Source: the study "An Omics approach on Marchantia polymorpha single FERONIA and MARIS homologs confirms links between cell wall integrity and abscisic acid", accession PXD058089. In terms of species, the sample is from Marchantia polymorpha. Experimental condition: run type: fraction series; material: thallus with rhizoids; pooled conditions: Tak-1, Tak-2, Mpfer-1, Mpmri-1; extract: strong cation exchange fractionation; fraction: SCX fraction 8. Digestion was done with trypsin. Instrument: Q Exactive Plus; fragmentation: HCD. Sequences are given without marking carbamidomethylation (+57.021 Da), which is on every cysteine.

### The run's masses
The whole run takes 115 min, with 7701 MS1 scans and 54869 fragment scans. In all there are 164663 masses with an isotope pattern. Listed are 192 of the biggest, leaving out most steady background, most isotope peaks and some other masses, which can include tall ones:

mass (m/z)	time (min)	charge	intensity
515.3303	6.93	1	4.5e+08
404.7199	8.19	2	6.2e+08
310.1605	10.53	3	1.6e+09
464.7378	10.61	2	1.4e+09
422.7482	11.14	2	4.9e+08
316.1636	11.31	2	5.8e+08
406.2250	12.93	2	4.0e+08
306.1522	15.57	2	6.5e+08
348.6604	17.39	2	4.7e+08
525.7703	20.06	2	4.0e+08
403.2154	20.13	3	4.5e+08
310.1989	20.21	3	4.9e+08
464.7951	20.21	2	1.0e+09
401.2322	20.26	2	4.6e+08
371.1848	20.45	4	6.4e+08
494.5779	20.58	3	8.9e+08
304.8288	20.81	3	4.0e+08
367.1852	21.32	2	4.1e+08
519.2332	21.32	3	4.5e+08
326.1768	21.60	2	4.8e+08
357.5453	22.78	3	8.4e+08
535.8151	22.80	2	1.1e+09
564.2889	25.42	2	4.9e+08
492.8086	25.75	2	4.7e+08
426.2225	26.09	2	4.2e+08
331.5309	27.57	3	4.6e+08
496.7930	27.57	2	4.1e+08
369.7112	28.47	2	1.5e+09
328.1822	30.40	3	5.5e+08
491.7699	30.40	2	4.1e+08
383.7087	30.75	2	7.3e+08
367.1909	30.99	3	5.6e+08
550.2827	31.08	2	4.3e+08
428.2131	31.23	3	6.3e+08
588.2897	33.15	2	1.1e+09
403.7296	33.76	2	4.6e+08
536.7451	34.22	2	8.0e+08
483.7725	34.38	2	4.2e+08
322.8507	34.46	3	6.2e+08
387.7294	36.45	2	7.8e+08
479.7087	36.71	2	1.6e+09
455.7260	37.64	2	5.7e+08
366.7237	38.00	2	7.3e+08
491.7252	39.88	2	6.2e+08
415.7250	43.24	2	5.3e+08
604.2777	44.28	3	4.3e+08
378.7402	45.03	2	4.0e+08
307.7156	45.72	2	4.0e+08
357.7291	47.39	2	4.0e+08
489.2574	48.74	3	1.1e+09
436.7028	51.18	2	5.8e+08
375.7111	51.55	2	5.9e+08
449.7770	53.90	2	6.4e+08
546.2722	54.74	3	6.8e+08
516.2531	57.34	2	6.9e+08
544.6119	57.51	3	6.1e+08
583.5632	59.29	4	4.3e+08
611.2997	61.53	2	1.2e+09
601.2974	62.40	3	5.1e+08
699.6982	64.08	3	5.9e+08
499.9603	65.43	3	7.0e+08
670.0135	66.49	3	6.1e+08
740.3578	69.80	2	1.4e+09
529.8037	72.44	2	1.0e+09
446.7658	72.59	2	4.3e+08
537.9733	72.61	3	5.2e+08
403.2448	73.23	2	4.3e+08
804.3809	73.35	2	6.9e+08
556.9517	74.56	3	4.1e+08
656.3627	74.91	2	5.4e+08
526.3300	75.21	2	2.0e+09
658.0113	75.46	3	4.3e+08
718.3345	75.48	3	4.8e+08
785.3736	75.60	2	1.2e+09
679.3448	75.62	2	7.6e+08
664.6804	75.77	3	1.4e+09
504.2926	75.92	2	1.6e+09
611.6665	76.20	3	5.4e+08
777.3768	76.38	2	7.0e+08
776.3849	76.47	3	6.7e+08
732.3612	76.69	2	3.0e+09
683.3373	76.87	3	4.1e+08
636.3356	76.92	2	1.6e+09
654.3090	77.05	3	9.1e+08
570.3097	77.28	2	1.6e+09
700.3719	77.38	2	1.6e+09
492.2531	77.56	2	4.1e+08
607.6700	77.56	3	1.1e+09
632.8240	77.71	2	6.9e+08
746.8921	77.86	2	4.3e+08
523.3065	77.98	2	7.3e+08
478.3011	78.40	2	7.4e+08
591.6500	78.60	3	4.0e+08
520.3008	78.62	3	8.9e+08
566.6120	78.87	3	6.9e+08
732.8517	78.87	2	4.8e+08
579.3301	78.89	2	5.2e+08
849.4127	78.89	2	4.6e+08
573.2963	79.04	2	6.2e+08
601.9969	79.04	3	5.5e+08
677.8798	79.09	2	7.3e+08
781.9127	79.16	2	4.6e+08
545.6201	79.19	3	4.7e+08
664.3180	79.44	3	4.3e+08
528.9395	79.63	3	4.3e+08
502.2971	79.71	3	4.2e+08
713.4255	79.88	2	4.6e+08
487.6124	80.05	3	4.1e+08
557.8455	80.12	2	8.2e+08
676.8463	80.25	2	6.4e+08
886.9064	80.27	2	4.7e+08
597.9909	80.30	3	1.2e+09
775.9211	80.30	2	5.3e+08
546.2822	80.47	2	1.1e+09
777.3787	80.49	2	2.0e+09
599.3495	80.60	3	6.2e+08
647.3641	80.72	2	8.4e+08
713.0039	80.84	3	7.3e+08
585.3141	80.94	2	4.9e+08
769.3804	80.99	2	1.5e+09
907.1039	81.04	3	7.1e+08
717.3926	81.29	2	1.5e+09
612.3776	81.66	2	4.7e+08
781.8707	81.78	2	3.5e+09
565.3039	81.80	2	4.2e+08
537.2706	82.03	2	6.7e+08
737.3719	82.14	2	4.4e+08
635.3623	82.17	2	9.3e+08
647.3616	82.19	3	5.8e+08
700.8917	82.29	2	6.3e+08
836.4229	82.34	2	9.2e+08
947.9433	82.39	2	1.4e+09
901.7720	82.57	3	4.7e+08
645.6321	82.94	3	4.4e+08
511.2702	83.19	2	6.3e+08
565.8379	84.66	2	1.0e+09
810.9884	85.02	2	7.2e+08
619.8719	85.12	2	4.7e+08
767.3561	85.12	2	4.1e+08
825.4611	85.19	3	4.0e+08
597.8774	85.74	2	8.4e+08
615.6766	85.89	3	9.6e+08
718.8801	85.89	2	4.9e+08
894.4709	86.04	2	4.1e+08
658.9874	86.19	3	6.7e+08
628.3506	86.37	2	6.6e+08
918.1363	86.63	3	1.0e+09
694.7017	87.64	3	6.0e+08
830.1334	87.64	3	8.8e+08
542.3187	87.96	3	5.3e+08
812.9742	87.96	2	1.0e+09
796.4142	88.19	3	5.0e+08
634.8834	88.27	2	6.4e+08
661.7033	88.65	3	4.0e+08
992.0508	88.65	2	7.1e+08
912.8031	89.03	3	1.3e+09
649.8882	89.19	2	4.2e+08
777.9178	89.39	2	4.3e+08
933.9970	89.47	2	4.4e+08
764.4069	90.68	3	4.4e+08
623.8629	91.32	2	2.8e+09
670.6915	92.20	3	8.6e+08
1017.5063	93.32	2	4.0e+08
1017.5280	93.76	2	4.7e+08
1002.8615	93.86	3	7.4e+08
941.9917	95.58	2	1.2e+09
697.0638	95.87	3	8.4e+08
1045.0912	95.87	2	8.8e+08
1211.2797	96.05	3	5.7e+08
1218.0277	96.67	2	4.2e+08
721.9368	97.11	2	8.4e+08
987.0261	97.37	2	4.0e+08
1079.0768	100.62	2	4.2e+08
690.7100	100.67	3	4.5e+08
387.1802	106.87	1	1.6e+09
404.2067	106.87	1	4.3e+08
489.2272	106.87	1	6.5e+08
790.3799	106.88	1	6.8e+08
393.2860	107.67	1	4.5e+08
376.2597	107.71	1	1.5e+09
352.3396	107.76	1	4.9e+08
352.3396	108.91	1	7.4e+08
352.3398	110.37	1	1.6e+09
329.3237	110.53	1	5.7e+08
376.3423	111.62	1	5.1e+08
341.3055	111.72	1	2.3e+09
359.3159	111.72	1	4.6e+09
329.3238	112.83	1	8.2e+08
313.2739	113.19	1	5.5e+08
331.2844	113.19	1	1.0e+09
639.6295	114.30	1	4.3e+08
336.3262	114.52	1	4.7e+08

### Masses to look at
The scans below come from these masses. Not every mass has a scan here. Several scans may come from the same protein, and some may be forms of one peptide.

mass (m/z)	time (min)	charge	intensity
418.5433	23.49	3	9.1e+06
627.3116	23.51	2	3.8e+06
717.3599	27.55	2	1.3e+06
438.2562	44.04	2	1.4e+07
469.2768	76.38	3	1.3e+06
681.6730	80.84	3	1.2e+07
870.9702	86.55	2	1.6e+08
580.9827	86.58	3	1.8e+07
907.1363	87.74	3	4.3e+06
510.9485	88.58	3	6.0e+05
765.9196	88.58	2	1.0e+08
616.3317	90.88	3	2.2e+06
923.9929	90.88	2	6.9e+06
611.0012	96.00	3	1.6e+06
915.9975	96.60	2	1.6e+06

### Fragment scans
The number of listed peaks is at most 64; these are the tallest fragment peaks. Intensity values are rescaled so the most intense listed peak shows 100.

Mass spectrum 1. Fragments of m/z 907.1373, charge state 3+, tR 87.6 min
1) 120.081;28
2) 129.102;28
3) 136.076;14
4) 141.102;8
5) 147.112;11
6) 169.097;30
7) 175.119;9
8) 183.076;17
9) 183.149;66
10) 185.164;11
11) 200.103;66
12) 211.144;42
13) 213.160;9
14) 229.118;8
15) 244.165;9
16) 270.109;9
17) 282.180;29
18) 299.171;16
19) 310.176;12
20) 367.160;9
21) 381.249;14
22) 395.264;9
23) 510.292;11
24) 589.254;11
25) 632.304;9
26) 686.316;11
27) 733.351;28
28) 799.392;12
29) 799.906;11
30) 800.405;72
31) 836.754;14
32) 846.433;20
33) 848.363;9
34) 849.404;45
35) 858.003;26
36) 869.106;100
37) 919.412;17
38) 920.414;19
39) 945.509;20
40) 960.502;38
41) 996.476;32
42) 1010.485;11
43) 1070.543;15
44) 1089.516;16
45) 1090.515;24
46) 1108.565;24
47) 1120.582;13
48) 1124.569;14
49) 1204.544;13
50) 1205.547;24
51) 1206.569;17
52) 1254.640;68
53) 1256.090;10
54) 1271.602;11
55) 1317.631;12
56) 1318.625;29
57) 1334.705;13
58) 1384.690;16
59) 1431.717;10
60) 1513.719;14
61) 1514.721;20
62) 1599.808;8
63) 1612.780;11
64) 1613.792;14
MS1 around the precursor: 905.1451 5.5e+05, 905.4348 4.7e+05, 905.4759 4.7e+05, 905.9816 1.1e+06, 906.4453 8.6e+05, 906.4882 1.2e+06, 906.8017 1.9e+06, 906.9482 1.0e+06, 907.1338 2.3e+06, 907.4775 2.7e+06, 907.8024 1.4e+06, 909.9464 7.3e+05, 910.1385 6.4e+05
Best match: LPPGDVGYPGGIFNPLKFPANQEYK isolated at M+1 (90%)
Labelled peaks:
120.08,immonium F
129.10,y1-H2O
136.08,immonium Y
147.11,y1
183.15,a2
211.14,b2
270.11,int(PGD)
310.18,y2
367.16,int(PPGD)
799.39,b8
836.75,y23^3
846.43,y14-NH3^2
849.40,y7
869.11,y24^3
960.50,y17^2
996.48,y8
1010.49,b11
1070.54,y19^2
1124.57,y9
1254.64,y23^2
1334.71,y11
1384.69,b14
1431.72,y12-NH3

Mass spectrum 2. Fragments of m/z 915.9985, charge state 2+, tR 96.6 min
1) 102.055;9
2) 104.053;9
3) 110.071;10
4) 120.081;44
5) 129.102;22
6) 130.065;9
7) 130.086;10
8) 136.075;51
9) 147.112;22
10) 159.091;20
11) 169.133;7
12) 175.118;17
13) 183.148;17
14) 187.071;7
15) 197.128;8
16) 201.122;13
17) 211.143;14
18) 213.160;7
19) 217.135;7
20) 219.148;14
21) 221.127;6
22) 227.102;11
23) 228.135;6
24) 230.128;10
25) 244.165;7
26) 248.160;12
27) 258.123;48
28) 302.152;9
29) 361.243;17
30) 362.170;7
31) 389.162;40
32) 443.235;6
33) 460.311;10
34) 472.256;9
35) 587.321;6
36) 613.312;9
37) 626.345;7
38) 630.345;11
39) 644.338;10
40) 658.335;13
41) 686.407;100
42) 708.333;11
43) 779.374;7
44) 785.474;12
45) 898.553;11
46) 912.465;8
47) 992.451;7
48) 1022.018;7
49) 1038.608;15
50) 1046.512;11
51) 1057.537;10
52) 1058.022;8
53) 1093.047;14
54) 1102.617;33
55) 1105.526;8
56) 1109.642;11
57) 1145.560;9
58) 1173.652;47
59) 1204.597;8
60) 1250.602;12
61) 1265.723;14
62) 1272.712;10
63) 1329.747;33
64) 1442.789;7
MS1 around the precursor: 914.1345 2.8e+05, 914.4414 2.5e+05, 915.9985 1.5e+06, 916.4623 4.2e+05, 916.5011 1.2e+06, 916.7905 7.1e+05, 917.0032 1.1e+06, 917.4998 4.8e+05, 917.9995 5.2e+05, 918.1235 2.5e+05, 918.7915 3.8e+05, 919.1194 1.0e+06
Best match: WAMLGVAGM(+15.99)LVPEVLTK (99%)
Labelled peaks:
102.06,immonium E
104.05,immonium M
129.10,y1-H2O
130.09,y1-NH3
147.11,y1
159.09,immonium W
169.13,int(VP-CO)
197.13,int(VP)
213.16,int(LV)
227.10,int(PE)
228.14,int(GVA)
230.13,a2
248.16,y2
258.12,b2
302.15,int(MLG)
361.24,y3
389.16,b3
460.31,y4
630.35,a6
658.34,b6
686.41,y6
785.47,y7
898.55,y8
1046.51,b10
1102.62,y10
1173.65,y11
1272.71,y12
1329.75,y13

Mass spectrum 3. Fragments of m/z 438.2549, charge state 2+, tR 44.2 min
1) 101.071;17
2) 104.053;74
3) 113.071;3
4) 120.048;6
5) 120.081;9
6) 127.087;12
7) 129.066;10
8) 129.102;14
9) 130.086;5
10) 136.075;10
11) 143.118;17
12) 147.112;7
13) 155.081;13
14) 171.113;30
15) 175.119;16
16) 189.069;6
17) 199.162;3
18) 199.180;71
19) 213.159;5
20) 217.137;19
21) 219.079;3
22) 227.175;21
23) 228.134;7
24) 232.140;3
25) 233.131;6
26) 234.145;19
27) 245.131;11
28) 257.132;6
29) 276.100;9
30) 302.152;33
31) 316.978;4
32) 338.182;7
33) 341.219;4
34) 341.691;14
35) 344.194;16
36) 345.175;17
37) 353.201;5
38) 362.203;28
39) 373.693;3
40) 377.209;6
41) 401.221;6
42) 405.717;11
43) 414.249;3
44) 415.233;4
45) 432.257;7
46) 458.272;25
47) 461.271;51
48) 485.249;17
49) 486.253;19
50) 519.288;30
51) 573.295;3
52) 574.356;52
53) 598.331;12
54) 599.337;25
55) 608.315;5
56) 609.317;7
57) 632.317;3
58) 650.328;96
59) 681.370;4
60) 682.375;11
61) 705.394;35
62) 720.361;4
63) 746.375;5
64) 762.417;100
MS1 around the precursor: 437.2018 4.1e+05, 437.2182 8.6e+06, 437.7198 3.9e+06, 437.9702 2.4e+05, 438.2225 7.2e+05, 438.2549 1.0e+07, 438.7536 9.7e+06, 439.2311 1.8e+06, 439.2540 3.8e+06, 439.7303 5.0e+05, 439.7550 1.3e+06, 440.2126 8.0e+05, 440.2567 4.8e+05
Best match: LGMLVQSK (99%)
Labelled peaks:
101.07,immonium Q
104.05,immonium M
129.10,y1-H2O
130.09,y1-NH3
143.12,a2
147.11,y1
171.11,b2
189.07,int(GM)
213.16,int(LV)
217.14,int(ML-CO)
228.13,int(VQ)
234.15,y2
245.13,int(ML)
302.15,b3
341.22,int(LVQ)
344.19,y3-H2O
345.18,y3-NH3
353.20,y6^2
362.20,y3
401.22,int(GMLV)
415.23,b4
461.27,y4
574.36,y5
705.39,y6
762.42,y7

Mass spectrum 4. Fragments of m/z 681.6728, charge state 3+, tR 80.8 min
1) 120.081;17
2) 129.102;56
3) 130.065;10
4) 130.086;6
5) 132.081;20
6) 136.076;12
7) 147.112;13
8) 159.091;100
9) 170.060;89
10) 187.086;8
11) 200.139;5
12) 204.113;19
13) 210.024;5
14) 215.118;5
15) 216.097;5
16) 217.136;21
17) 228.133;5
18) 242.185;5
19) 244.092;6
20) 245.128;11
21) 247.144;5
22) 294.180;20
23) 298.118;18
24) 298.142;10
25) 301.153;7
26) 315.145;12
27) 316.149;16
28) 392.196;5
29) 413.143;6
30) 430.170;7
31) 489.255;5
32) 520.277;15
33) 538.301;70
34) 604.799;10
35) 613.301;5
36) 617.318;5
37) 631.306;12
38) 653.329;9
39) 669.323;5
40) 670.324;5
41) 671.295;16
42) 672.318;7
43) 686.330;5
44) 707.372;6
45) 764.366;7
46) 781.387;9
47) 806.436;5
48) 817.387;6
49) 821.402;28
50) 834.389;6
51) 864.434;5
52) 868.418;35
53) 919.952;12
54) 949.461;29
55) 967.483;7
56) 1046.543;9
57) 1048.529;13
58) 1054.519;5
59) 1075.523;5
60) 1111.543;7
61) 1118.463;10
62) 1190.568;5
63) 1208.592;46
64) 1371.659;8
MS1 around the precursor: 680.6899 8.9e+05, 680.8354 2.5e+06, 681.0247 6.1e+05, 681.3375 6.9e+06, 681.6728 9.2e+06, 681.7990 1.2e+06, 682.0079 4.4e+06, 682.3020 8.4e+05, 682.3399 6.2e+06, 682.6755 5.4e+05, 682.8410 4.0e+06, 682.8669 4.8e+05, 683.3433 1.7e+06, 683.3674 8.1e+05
Best match: WQDIKYPGSVSQDPFFK isolated at M+1 (99%)
Labelled peaks:
120.08,immonium F
129.10,y1-H2O
130.09,y1-NH3
136.08,immonium Y
147.11,y1
159.09,immonium W
216.10,int(SQ)
242.19,int(IK)
244.09,int(QD)
245.13,int(PF)
294.18,y2
298.12,b2-NH3
315.15,b2
392.20,int(PFF)
413.14,b3-NH3
430.17,b3
520.28,int(DIKY)
538.30,y4
604.80,y11^2
631.31,b11^2
653.33,y5
686.33,y12^2
764.37,y6-NH3
781.39,y6
817.39,b6-NH3
864.43,y15^2
868.42,y7
919.95,y16-NH3^2
967.48,y8
1054.52,y9
1075.52,b9
1111.54,y10
1208.59,y11
1371.66,y12

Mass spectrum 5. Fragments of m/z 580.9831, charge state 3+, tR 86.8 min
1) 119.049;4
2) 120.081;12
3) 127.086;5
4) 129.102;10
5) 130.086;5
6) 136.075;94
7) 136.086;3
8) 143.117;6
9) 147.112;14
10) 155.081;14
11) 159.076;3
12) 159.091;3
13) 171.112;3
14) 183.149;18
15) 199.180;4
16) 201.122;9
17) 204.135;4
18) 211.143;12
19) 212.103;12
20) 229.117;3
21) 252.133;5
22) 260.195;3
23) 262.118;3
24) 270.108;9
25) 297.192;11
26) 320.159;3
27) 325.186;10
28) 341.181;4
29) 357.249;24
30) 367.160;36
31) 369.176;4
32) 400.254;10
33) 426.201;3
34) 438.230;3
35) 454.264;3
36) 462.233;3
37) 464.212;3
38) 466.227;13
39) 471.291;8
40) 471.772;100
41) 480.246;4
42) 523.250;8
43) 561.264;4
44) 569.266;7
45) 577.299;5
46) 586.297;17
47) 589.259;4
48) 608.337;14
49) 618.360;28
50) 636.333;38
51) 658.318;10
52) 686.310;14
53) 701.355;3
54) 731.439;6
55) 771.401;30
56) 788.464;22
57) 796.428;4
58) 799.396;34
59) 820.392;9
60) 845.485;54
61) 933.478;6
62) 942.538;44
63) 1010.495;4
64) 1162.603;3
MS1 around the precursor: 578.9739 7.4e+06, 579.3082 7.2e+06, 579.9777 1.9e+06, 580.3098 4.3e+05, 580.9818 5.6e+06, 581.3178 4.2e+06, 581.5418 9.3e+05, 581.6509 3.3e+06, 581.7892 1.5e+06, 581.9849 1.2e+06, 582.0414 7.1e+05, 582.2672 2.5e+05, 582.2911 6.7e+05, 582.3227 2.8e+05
Best match: LPPGDVGYPGGIFNPLK (99%)
Labelled peaks:
120.08,immonium F
127.09,int(PG-CO)
129.10,y1-H2O
130.09,y1-NH3
136.08,immonium Y
143.12,int(GI-CO)
147.11,y1
155.08,int(PG)
171.11,int(GI)
183.15,a2
211.14,b2
212.10,int(NP)
252.13,int(PPG)
260.20,y2
262.12,int(FN)
270.11,int(PGD)
320.16,int(VGY)
325.19,int(NPL)
357.25,y3
367.16,int(PPGD)
369.18,int(PGDV)
454.26,y4-NH3
462.23,b5-H2O
466.23,int(PPGDV)
471.29,y4
471.77,y9^2
480.25,b5
523.25,int(PPGDVG)
586.30,int(PGGIFN)
589.26,int(PGDVGY)
608.34,a7
618.36,y5
636.33,b7
731.44,y6
771.40,a8
788.46,y7
799.40,b8
845.49,y8
942.54,y9
1010.50,b11

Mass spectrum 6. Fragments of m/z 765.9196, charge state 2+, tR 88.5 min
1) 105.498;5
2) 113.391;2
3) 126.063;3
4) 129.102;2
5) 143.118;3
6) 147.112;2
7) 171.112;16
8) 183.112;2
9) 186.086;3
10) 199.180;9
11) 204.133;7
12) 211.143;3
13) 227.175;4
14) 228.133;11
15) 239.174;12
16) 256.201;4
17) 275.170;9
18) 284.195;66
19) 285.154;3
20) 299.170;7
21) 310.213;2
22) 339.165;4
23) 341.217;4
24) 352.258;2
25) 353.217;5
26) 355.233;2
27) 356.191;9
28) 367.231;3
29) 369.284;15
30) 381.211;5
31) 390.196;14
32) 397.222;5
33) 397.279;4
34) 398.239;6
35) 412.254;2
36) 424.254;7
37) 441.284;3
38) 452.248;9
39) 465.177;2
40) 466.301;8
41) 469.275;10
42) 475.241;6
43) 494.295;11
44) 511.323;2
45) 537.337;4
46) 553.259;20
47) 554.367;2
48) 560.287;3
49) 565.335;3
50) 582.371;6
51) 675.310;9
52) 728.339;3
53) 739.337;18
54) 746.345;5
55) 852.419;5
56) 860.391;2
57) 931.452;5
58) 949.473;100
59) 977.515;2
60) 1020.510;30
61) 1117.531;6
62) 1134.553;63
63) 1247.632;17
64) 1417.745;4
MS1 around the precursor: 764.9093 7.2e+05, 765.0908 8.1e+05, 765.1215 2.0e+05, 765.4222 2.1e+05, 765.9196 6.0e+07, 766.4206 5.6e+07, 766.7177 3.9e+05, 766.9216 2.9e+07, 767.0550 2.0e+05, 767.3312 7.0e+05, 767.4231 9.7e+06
Best match: IGLINAPLWYDAGK (99%)
Labelled peaks:
129.10,y1-H2O
143.12,a2
147.11,y1
171.11,b2
186.09,int(NA)
199.18,int(LI-CO)
204.13,y2
211.14,int(PL)
227.18,int(LI)
228.13,int(IN)
256.20,a3
275.17,y3
284.20,b3
299.17,int(INA)
341.22,int(LIN)
369.28,a4
390.20,y4
397.22,int(PLW)
397.28,b4
398.24,int(GLIN)
412.25,int(LINA)
465.18,int(WYD)
475.24,y8^2
494.30,b5-NH3
511.32,b5
553.26,y5
560.29,int(PLWY)
565.34,b6-NH3
675.31,int(PLWYD)
739.34,y6
746.35,int(PLWYDA)
852.42,y7
949.47,y8
1020.51,y9
1117.53,y10-NH3
1134.55,y10
1247.63,y11
1417.75,y13

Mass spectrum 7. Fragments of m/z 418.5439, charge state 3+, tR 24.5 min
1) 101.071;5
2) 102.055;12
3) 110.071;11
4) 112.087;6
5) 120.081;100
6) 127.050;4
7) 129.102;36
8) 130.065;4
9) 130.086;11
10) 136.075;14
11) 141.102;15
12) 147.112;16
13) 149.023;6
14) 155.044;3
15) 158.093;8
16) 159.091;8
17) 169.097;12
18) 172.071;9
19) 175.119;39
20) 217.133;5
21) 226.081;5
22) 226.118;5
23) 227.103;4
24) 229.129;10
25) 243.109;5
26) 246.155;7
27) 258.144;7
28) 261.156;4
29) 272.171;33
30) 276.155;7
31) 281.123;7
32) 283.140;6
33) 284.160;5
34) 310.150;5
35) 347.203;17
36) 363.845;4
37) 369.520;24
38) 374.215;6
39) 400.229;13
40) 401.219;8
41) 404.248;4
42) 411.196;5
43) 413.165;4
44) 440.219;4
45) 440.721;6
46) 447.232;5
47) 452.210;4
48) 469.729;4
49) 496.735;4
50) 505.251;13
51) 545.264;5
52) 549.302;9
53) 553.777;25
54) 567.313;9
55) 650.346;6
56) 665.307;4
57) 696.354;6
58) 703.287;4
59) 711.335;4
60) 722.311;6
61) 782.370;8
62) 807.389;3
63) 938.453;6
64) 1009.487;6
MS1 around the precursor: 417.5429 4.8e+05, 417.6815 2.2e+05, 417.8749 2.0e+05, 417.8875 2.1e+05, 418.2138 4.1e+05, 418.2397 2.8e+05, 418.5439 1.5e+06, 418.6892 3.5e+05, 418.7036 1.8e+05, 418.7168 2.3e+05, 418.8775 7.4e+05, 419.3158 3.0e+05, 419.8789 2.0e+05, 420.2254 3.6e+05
Best match: FPANQEYKEK (99%)
Labelled peaks:
101.07,immonium Q
102.06,immonium E
120.08,immonium F
129.10,y1-H2O
130.09,y1-NH3
136.08,immonium Y
147.11,y1
217.13,a2
258.14,y2-H2O
276.16,y2
283.14,int(PAN)
284.16,y4^2
369.52,y9^3
404.25,y3
411.20,int(PANQ)
469.73,y7^2
496.74,y8-NH3^2
505.25,y8^2
549.30,y4-H2O
553.78,y9^2
567.31,y4
696.35,y5
807.39,y6-NH3
938.45,y7
1009.49,y8

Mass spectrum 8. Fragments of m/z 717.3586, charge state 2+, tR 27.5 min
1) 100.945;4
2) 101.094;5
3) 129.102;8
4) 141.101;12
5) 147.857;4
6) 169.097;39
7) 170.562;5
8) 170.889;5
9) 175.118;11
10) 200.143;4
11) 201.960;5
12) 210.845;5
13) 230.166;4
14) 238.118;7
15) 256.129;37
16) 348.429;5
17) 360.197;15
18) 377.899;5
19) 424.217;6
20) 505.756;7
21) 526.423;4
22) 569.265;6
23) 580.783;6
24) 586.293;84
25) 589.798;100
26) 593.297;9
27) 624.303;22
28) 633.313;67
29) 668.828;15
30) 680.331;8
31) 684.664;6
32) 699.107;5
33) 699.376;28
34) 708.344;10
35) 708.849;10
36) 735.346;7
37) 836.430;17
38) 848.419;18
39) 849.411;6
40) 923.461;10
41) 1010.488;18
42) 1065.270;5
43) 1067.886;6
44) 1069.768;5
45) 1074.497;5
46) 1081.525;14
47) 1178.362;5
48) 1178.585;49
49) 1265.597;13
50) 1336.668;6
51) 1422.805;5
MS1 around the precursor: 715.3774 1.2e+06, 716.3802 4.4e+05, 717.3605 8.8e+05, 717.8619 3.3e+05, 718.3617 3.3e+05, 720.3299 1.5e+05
Best match: PASPASSHLPEGQR (99%)
Labelled peaks:
141.10,a2
169.10,b2
175.12,y1
238.12,b3-H2O
256.13,b3
360.20,y3
424.22,b5
505.76,y9^2
569.27,y5-NH3
580.78,y11-H2O^2
586.29,y5
589.80,y11^2
624.30,y12-H2O^2
633.31,y12^2
668.83,y13^2
699.38,y6
708.34,parent-H2O^2
708.85,parent-NH3^2
735.35,b8
836.43,y7
848.42,b9
923.46,y8
1010.49,y9
1081.53,y10
1178.59,y11
1336.67,y13

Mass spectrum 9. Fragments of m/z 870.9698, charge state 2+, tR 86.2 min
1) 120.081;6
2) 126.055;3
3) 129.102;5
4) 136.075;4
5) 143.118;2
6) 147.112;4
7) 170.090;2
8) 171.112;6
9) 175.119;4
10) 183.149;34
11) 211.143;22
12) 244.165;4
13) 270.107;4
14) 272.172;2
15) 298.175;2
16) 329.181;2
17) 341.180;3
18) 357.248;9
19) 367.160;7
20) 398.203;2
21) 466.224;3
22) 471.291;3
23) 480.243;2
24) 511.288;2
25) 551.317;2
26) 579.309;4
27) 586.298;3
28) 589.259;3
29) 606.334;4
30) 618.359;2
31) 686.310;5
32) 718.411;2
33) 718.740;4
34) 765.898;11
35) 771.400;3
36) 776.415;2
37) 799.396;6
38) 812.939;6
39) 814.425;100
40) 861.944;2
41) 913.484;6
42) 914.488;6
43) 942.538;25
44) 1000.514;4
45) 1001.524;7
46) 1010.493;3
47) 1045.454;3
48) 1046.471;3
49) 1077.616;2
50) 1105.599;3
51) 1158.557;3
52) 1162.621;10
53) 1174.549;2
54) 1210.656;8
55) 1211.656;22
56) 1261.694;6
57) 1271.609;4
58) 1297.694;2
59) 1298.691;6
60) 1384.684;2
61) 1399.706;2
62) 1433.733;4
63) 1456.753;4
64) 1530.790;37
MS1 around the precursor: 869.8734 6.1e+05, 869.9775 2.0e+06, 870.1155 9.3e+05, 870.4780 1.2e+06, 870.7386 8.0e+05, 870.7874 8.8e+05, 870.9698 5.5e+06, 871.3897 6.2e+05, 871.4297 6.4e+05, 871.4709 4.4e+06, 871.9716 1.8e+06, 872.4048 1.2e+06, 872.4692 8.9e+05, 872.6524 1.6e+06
The same neutral mass as scan 5, at another charge. Recurring here: that scan's b5, b8, b11, y1, y3, y4, y5 and y9.
Best match: LPPGDVGYPGGIFNPLK (99%)
Labelled peaks:
120.08,immonium F
129.10,y1-H2O
136.08,immonium Y
143.12,int(GI-CO)
147.11,y1
171.11,int(GI)
183.15,a2
211.14,b2
270.11,int(PGD)
357.25,y3
367.16,int(PPGD)
471.29,y4
480.24,b5
551.32,a6
579.31,b6
586.30,int(PGGIFN)
589.26,int(PGDVGY)
618.36,y5
765.90,y15^2
771.40,a8
799.40,b8
814.43,y16^2
942.54,y9
1010.49,b11
1105.60,y10
1162.62,y11
1261.69,y12
1384.68,b14
1433.73,y14
1530.79,y15

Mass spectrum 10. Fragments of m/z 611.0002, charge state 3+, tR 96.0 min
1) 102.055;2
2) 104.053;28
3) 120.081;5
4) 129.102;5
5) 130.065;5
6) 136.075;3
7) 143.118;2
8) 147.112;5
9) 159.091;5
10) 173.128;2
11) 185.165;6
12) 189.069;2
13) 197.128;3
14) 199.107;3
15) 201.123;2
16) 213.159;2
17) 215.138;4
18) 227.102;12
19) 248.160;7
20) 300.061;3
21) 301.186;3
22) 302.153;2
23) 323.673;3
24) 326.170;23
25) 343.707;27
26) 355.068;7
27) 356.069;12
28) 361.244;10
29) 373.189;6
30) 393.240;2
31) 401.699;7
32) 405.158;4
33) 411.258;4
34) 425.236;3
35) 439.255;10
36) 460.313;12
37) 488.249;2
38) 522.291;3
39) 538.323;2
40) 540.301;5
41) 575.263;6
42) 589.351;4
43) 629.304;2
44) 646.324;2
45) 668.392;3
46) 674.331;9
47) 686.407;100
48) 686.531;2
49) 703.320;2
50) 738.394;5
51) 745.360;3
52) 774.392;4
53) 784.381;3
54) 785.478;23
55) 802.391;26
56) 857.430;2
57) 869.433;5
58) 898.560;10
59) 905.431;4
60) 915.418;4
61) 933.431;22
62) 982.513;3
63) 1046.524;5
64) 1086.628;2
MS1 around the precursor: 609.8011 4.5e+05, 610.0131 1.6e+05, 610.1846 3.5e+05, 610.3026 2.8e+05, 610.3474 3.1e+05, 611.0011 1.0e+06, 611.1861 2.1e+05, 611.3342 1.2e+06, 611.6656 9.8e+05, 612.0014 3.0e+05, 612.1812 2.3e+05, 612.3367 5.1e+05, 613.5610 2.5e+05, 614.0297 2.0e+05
Same neutral mass as scan 2, at another charge. A modification may sit on another residue here, which would move the fragments between the two sites. The peaks in common include that scan's y1, y2, y3, y4, y6, y7 and y8.
Best match: WAM(+15.99)LGVAGMLVPEVLTK (98%)
Labelled peaks:
102.06,immonium E
104.05,immonium M
129.10,y1-H2O
147.11,y1
159.09,immonium W
185.17,int(LV-CO)
189.07,int(GM)
197.13,int(VP)
199.11,int(PE-CO)
213.16,int(LV)
215.14,int(LT)
227.10,int(PE)
248.16,y2
302.15,int(GML)
326.17,int(VPE)
343.71,y6^2
361.24,y3
373.19,int(AGML)
393.24,y7^2
405.16,b3
425.24,int(VPEV)
439.26,int(LVPE)
460.31,y4
540.30,int(PEVLT)
575.26,b5
589.35,y5
668.39,y6-H2O
674.33,b6
686.41,y6
738.39,b8-CH4SO
774.39,a8
784.38,b8-H2O
785.48,y7
802.39,b8
869.43,b9-CH4SO
898.56,y8
905.43,a9
915.42,b9-H2O
933.43,b9
982.51,b10-CH4SO
1086.63,y10

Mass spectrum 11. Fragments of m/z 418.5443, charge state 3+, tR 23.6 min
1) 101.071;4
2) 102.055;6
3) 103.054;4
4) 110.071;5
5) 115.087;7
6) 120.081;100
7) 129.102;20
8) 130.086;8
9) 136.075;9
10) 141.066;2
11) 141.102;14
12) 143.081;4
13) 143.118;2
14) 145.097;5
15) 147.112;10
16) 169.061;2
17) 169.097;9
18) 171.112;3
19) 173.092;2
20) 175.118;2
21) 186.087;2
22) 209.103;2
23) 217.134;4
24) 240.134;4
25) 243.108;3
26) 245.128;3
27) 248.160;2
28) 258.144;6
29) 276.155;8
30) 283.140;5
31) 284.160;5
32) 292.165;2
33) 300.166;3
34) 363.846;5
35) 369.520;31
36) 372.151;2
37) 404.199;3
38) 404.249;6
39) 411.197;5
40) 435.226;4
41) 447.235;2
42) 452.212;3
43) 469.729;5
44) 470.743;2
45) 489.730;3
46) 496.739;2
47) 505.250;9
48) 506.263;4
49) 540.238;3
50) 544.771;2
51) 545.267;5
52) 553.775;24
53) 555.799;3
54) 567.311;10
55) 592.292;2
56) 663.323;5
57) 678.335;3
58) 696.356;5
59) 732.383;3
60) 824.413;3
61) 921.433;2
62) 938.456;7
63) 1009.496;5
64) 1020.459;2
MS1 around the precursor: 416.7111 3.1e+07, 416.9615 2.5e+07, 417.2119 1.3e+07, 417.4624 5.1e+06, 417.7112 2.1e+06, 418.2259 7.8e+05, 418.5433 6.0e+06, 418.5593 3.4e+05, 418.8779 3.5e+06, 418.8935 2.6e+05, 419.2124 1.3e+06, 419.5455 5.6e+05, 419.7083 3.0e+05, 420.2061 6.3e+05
Same precursor as scan 7. Shared peaks include scan 7's y4^2, y5, y7, y7^2, y8, y8^2, y9^2 and y9^3.
Best match: FPANQEYKEK (99%)
Labelled peaks:
101.07,immonium Q
102.06,immonium E
120.08,immonium F
129.10,y1-H2O
130.09,y1-NH3
136.08,immonium Y
141.10,int(PA-CO)
147.11,y1
169.10,int(PA)
186.09,int(AN)
217.13,a2
243.11,int(NQ)
245.13,b2
258.14,y2-H2O
276.16,y2
283.14,int(PAN)
284.16,y4^2
292.17,int(YK)
369.52,y9^3
372.15,int(NQE)
404.20,y6-NH3^2
404.25,y3
411.20,int(PANQ)
469.73,y7^2
496.74,y8-NH3^2
505.25,y8^2
540.24,int(PANQE)
544.77,y9-H2O^2
545.27,y9-NH3^2
553.78,y9^2
567.31,y4
696.36,y5
824.41,y6
921.43,y7-NH3
938.46,y7
1009.50,y8

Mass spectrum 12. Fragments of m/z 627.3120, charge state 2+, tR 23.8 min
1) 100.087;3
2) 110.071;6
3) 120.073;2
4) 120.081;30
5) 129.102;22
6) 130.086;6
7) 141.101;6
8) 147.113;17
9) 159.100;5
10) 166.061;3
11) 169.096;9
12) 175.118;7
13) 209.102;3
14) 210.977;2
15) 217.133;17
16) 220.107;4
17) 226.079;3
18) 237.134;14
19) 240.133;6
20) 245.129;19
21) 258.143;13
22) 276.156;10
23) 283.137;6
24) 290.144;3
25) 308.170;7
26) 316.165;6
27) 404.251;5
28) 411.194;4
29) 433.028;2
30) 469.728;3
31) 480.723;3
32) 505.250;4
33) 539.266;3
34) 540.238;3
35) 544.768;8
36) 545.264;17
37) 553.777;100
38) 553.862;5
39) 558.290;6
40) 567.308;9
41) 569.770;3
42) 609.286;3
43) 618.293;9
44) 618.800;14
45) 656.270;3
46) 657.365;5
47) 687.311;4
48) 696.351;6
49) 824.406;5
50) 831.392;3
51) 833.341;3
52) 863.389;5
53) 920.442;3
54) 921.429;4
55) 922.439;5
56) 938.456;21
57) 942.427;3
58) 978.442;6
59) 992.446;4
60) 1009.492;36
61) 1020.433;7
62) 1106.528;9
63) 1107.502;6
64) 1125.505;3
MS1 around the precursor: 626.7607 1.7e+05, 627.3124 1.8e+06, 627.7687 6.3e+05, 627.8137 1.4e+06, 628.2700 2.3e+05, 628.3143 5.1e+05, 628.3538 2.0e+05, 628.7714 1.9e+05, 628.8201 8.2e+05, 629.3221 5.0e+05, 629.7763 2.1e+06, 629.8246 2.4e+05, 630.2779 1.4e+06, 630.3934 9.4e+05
Same neutral mass as scan 7, at another charge. Shared peaks include that scan's y3, y4, y5, y7, y7^2, y8, y8^2 and y9^2.
Best match: FPANQEYKEK (99%)
Labelled peaks:
120.08,immonium F
129.10,y1-H2O
130.09,y1-NH3
141.10,int(PA-CO)
147.11,y1
169.10,int(PA)
217.13,a2
245.13,b2
258.14,y2-H2O
276.16,y2
283.14,int(PAN)
316.17,b3
404.25,y3
411.19,int(PANQ)
469.73,y7^2
480.72,b8-H2O^2
505.25,y8^2
540.24,int(PANQE)
544.77,y9-H2O^2
545.26,b9-H2O^2
553.78,y9^2
567.31,y4
618.80,parent-NH3^2
687.31,b6
696.35,y5
824.41,y6
833.34,b7-NH3
920.44,y7-H2O
921.43,y7-NH3
938.46,y7
1009.49,y8
1106.53,y9
1107.50,b9

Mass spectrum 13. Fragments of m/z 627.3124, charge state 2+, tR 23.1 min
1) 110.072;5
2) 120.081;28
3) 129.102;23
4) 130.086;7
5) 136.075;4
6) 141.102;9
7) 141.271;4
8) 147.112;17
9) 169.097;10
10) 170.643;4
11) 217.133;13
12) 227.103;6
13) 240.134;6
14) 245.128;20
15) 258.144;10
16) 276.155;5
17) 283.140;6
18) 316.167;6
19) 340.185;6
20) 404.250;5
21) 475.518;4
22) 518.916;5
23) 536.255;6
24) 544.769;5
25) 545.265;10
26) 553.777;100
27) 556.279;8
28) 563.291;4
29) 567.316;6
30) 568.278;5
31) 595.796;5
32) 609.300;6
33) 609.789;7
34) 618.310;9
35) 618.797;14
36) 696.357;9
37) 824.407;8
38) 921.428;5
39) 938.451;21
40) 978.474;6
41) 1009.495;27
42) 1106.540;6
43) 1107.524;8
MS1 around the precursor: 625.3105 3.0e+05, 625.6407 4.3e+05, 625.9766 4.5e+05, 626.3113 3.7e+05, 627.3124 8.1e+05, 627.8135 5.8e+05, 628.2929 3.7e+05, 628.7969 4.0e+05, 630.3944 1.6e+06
The same neutral mass as scan 7, at another charge. Recurring here: scan 7's y1, y2, y3, y4, y5, y7, y8 and y9^2.
Best match: FPANQEYKEK (99%)
Labelled peaks:
120.08,immonium F
129.10,y1-H2O
130.09,y1-NH3
136.08,immonium Y
141.10,int(PA-CO)
147.11,y1
169.10,int(PA)
217.13,a2
245.13,b2
258.14,y2-H2O
276.16,y2
283.14,int(PAN)
316.17,b3
404.25,y3
544.77,y9-H2O^2
545.27,y9-NH3^2
553.78,y9^2
567.32,y4
618.31,parent-H2O^2
618.80,parent-NH3^2
696.36,y5
824.41,y6
921.43,y7-NH3
938.45,y7
978.47,b8
1009.50,y8
1106.54,y9
1107.52,b9

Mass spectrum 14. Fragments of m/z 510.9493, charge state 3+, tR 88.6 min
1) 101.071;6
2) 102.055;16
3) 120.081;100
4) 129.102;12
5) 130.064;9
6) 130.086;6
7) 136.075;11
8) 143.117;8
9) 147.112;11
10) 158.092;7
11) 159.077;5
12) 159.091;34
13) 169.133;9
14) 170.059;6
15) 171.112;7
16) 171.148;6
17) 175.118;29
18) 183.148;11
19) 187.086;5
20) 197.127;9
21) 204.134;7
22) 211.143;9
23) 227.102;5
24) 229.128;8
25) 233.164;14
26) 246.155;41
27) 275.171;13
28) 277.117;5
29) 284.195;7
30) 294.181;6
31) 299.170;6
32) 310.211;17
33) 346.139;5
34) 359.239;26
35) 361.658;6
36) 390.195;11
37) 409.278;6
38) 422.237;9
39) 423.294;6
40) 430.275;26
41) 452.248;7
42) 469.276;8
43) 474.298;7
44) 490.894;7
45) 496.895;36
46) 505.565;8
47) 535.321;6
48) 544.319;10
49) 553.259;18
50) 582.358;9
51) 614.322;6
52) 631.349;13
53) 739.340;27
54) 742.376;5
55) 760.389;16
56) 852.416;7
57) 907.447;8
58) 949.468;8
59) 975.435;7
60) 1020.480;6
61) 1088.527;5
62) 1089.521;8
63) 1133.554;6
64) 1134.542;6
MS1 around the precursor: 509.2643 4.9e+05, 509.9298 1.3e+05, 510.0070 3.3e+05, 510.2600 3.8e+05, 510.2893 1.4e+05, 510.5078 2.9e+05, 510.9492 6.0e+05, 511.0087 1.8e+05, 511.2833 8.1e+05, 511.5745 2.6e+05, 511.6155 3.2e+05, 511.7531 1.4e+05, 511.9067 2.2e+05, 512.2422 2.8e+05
Same neutral mass as scan 6, at another charge and at about the same time. Shared peaks include that scan's y2, y3, y4, y5, y6, y7, y8 and y10.
Best match: IGLINAPLWYDAGK (99%)
Labelled peaks:
129.10,y1-H2O
130.09,y1-NH3
136.08,immonium Y
143.12,a2
147.11,y1
159.09,immonium W
171.11,b2
187.09,y4-NH3^2
204.13,y2
275.17,y3
284.20,b3
299.17,int(INA)
361.66,y6-NH3^2
390.20,y4
553.26,y5
582.36,b6
739.34,y6
852.42,y7
949.47,y8
1134.54,y10

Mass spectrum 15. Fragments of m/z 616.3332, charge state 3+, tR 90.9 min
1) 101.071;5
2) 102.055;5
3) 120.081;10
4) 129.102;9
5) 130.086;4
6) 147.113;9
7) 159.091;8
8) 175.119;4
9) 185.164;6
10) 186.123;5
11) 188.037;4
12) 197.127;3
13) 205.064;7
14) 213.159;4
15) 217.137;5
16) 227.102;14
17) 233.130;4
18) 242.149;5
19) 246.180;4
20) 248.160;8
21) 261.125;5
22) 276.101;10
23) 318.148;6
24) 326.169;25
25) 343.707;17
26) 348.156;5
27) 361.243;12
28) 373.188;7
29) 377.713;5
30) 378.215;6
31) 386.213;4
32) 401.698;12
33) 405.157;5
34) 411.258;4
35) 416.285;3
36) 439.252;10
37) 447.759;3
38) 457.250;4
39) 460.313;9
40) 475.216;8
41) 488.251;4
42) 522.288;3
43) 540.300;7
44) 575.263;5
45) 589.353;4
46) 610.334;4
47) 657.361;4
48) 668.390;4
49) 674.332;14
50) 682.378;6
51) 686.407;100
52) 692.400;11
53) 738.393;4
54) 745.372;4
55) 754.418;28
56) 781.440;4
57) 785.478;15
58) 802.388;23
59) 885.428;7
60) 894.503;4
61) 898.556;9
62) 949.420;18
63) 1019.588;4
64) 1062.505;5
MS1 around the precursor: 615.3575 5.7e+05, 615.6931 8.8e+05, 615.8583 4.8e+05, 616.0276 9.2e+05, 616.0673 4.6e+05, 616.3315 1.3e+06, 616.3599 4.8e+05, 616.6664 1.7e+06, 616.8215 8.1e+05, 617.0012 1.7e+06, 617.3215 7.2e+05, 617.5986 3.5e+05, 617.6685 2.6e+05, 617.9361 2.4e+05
Against scan 2, this peptide measures about 16.00 Da heavier. Shared peaks include scan 2's y1, y2, y3, y4, y6, y7 and y8. Moved by the same mass: that scan's b3 to 405.16, b6 to 674.33, b10 to 1062.51.
Best match: WAM(+15.99)LGVAGM(+15.99)LVPEVLTK (99%)
Labelled peaks:
102.06,immonium E
129.10,y1-H2O
130.09,y1-NH3
147.11,y1
159.09,immonium W
185.16,int(LV-CO)
197.13,int(VP)
205.06,int(GM(+15.99))
213.16,int(LV)
227.10,int(PE)
233.13,int(M(+15.99)L-CO)
248.16,y2
261.13,int(M(+15.99)L)
276.10,int(AGM(+15.99))
318.15,int(M(+15.99)LG)
326.17,int(VPE)
343.71,y6^2
361.24,y3
405.16,b3
439.25,int(LVPE)
457.25,int(M(+15.99)LVP)
460.31,y4
540.30,int(PEVLT)
575.26,b5
589.35,y5
610.33,parent-H2O^3
668.39,y6-H2O
674.33,b6
686.41,y6
738.39,b8-CH4SO
745.37,b7
785.48,y7
802.39,b8
885.43,b9-CH4SO
898.56,y8
949.42,b9
1062.51,b10

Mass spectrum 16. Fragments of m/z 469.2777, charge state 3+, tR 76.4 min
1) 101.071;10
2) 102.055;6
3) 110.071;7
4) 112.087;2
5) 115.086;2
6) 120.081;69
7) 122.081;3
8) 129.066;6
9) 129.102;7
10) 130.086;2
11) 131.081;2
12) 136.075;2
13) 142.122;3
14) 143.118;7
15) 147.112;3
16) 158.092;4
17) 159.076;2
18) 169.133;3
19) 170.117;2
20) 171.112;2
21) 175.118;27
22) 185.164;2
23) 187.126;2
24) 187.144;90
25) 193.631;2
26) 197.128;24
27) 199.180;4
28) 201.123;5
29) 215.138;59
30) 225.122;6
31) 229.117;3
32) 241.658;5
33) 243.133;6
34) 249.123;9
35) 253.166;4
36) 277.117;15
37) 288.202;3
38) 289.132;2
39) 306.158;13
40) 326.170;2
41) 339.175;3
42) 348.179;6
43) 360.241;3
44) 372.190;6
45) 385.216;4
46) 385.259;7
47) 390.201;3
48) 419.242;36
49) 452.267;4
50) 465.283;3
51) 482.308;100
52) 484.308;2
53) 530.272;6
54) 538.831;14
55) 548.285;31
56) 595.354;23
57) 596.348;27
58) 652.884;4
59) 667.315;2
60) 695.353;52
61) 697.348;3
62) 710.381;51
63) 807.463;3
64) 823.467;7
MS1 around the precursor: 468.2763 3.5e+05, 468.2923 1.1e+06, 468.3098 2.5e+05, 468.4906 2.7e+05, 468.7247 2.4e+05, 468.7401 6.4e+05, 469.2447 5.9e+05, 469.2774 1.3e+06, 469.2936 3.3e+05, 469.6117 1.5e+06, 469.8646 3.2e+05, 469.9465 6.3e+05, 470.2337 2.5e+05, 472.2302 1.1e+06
Best match: TLDLRPLDPPIR (99%)
Labelled peaks:
112.09,immonium R-NH3
158.09,y1-NH3
175.12,y1
187.14,a2
197.13,b2-H2O
201.12,int(LD-CO)
215.14,b2
229.12,int(LD)
241.66,y4^2
288.20,y2
326.17,int(PLD)
385.22,int(DLR)
385.26,y3
465.28,y4-NH3
482.31,y4
538.83,y9^2
596.35,y10^2
652.88,y11^2
807.46,y7

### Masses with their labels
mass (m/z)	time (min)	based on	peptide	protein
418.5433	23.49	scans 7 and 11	FPANQEYKEK	Chlorophyll a-b binding protein, chloroplastic (A0A176W1W6)
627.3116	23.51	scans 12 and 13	FPANQEYKEK	Chlorophyll a-b binding protein, chloroplastic (A0A176W1W6)
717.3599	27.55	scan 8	PASPASSHLPEGQR	Histidine-containing phosphotransfer protein (A0A176VV06)
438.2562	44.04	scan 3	LGMLVQSK	Chlorophyll a-b binding protein, chloroplastic (A0A176W1W6)
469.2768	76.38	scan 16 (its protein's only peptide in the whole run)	TLDLRPLDPPIR	FHA domain-containing protein (A0A176VR41) (rests on one peptide)
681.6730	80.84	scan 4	WQDIKYPGSVSQDPFFK isolated at M+1	Chlorophyll a-b binding protein, chloroplastic (A0A176W1W6)
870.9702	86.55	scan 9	LPPGDVGYPGGIFNPLK	Chlorophyll a-b binding protein, chloroplastic (A0A176W1W6)
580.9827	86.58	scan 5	LPPGDVGYPGGIFNPLK	Chlorophyll a-b binding protein, chloroplastic (A0A176W1W6)
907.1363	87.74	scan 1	LPPGDVGYPGGIFNPLKFPANQEYK isolated at M+1	Chlorophyll a-b binding protein, chloroplastic (A0A176W1W6)
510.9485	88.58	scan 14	IGLINAPLWYDAGK	Chlorophyll a-b binding protein, chloroplastic (A0A176W1W6)
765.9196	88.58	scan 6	IGLINAPLWYDAGK	Chlorophyll a-b binding protein, chloroplastic (A0A176W1W6)
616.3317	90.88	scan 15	WAM(+15.99)LGVAGM(+15.99)LVPEVLTK	Chlorophyll a-b binding protein, chloroplastic (A0A176W1W6)
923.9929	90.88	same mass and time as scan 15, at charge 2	WAM(+15.99)LGVAGM(+15.99)LVPEVLTK	Chlorophyll a-b binding protein, chloroplastic (A0A176W1W6)
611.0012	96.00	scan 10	WAM(+15.99)LGVAGMLVPEVLTK	Chlorophyll a-b binding protein, chloroplastic (A0A176W1W6)
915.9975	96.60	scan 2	WAMLGVAGM(+15.99)LVPEVLTK	Chlorophyll a-b binding protein, chloroplastic (A0A176W1W6)

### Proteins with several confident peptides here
- Scans 1, 2, 3, 4, 5, 6, 7, 9, 10, 11, 12, 13, 14 and 15: 7 peptides of Chlorophyll a-b binding protein, chloroplastic (AXG93_1440s1100, A0A176W1W6). These scans cover residues 99-129, 155-171, 175-201 and 214-221 of its 249 residues.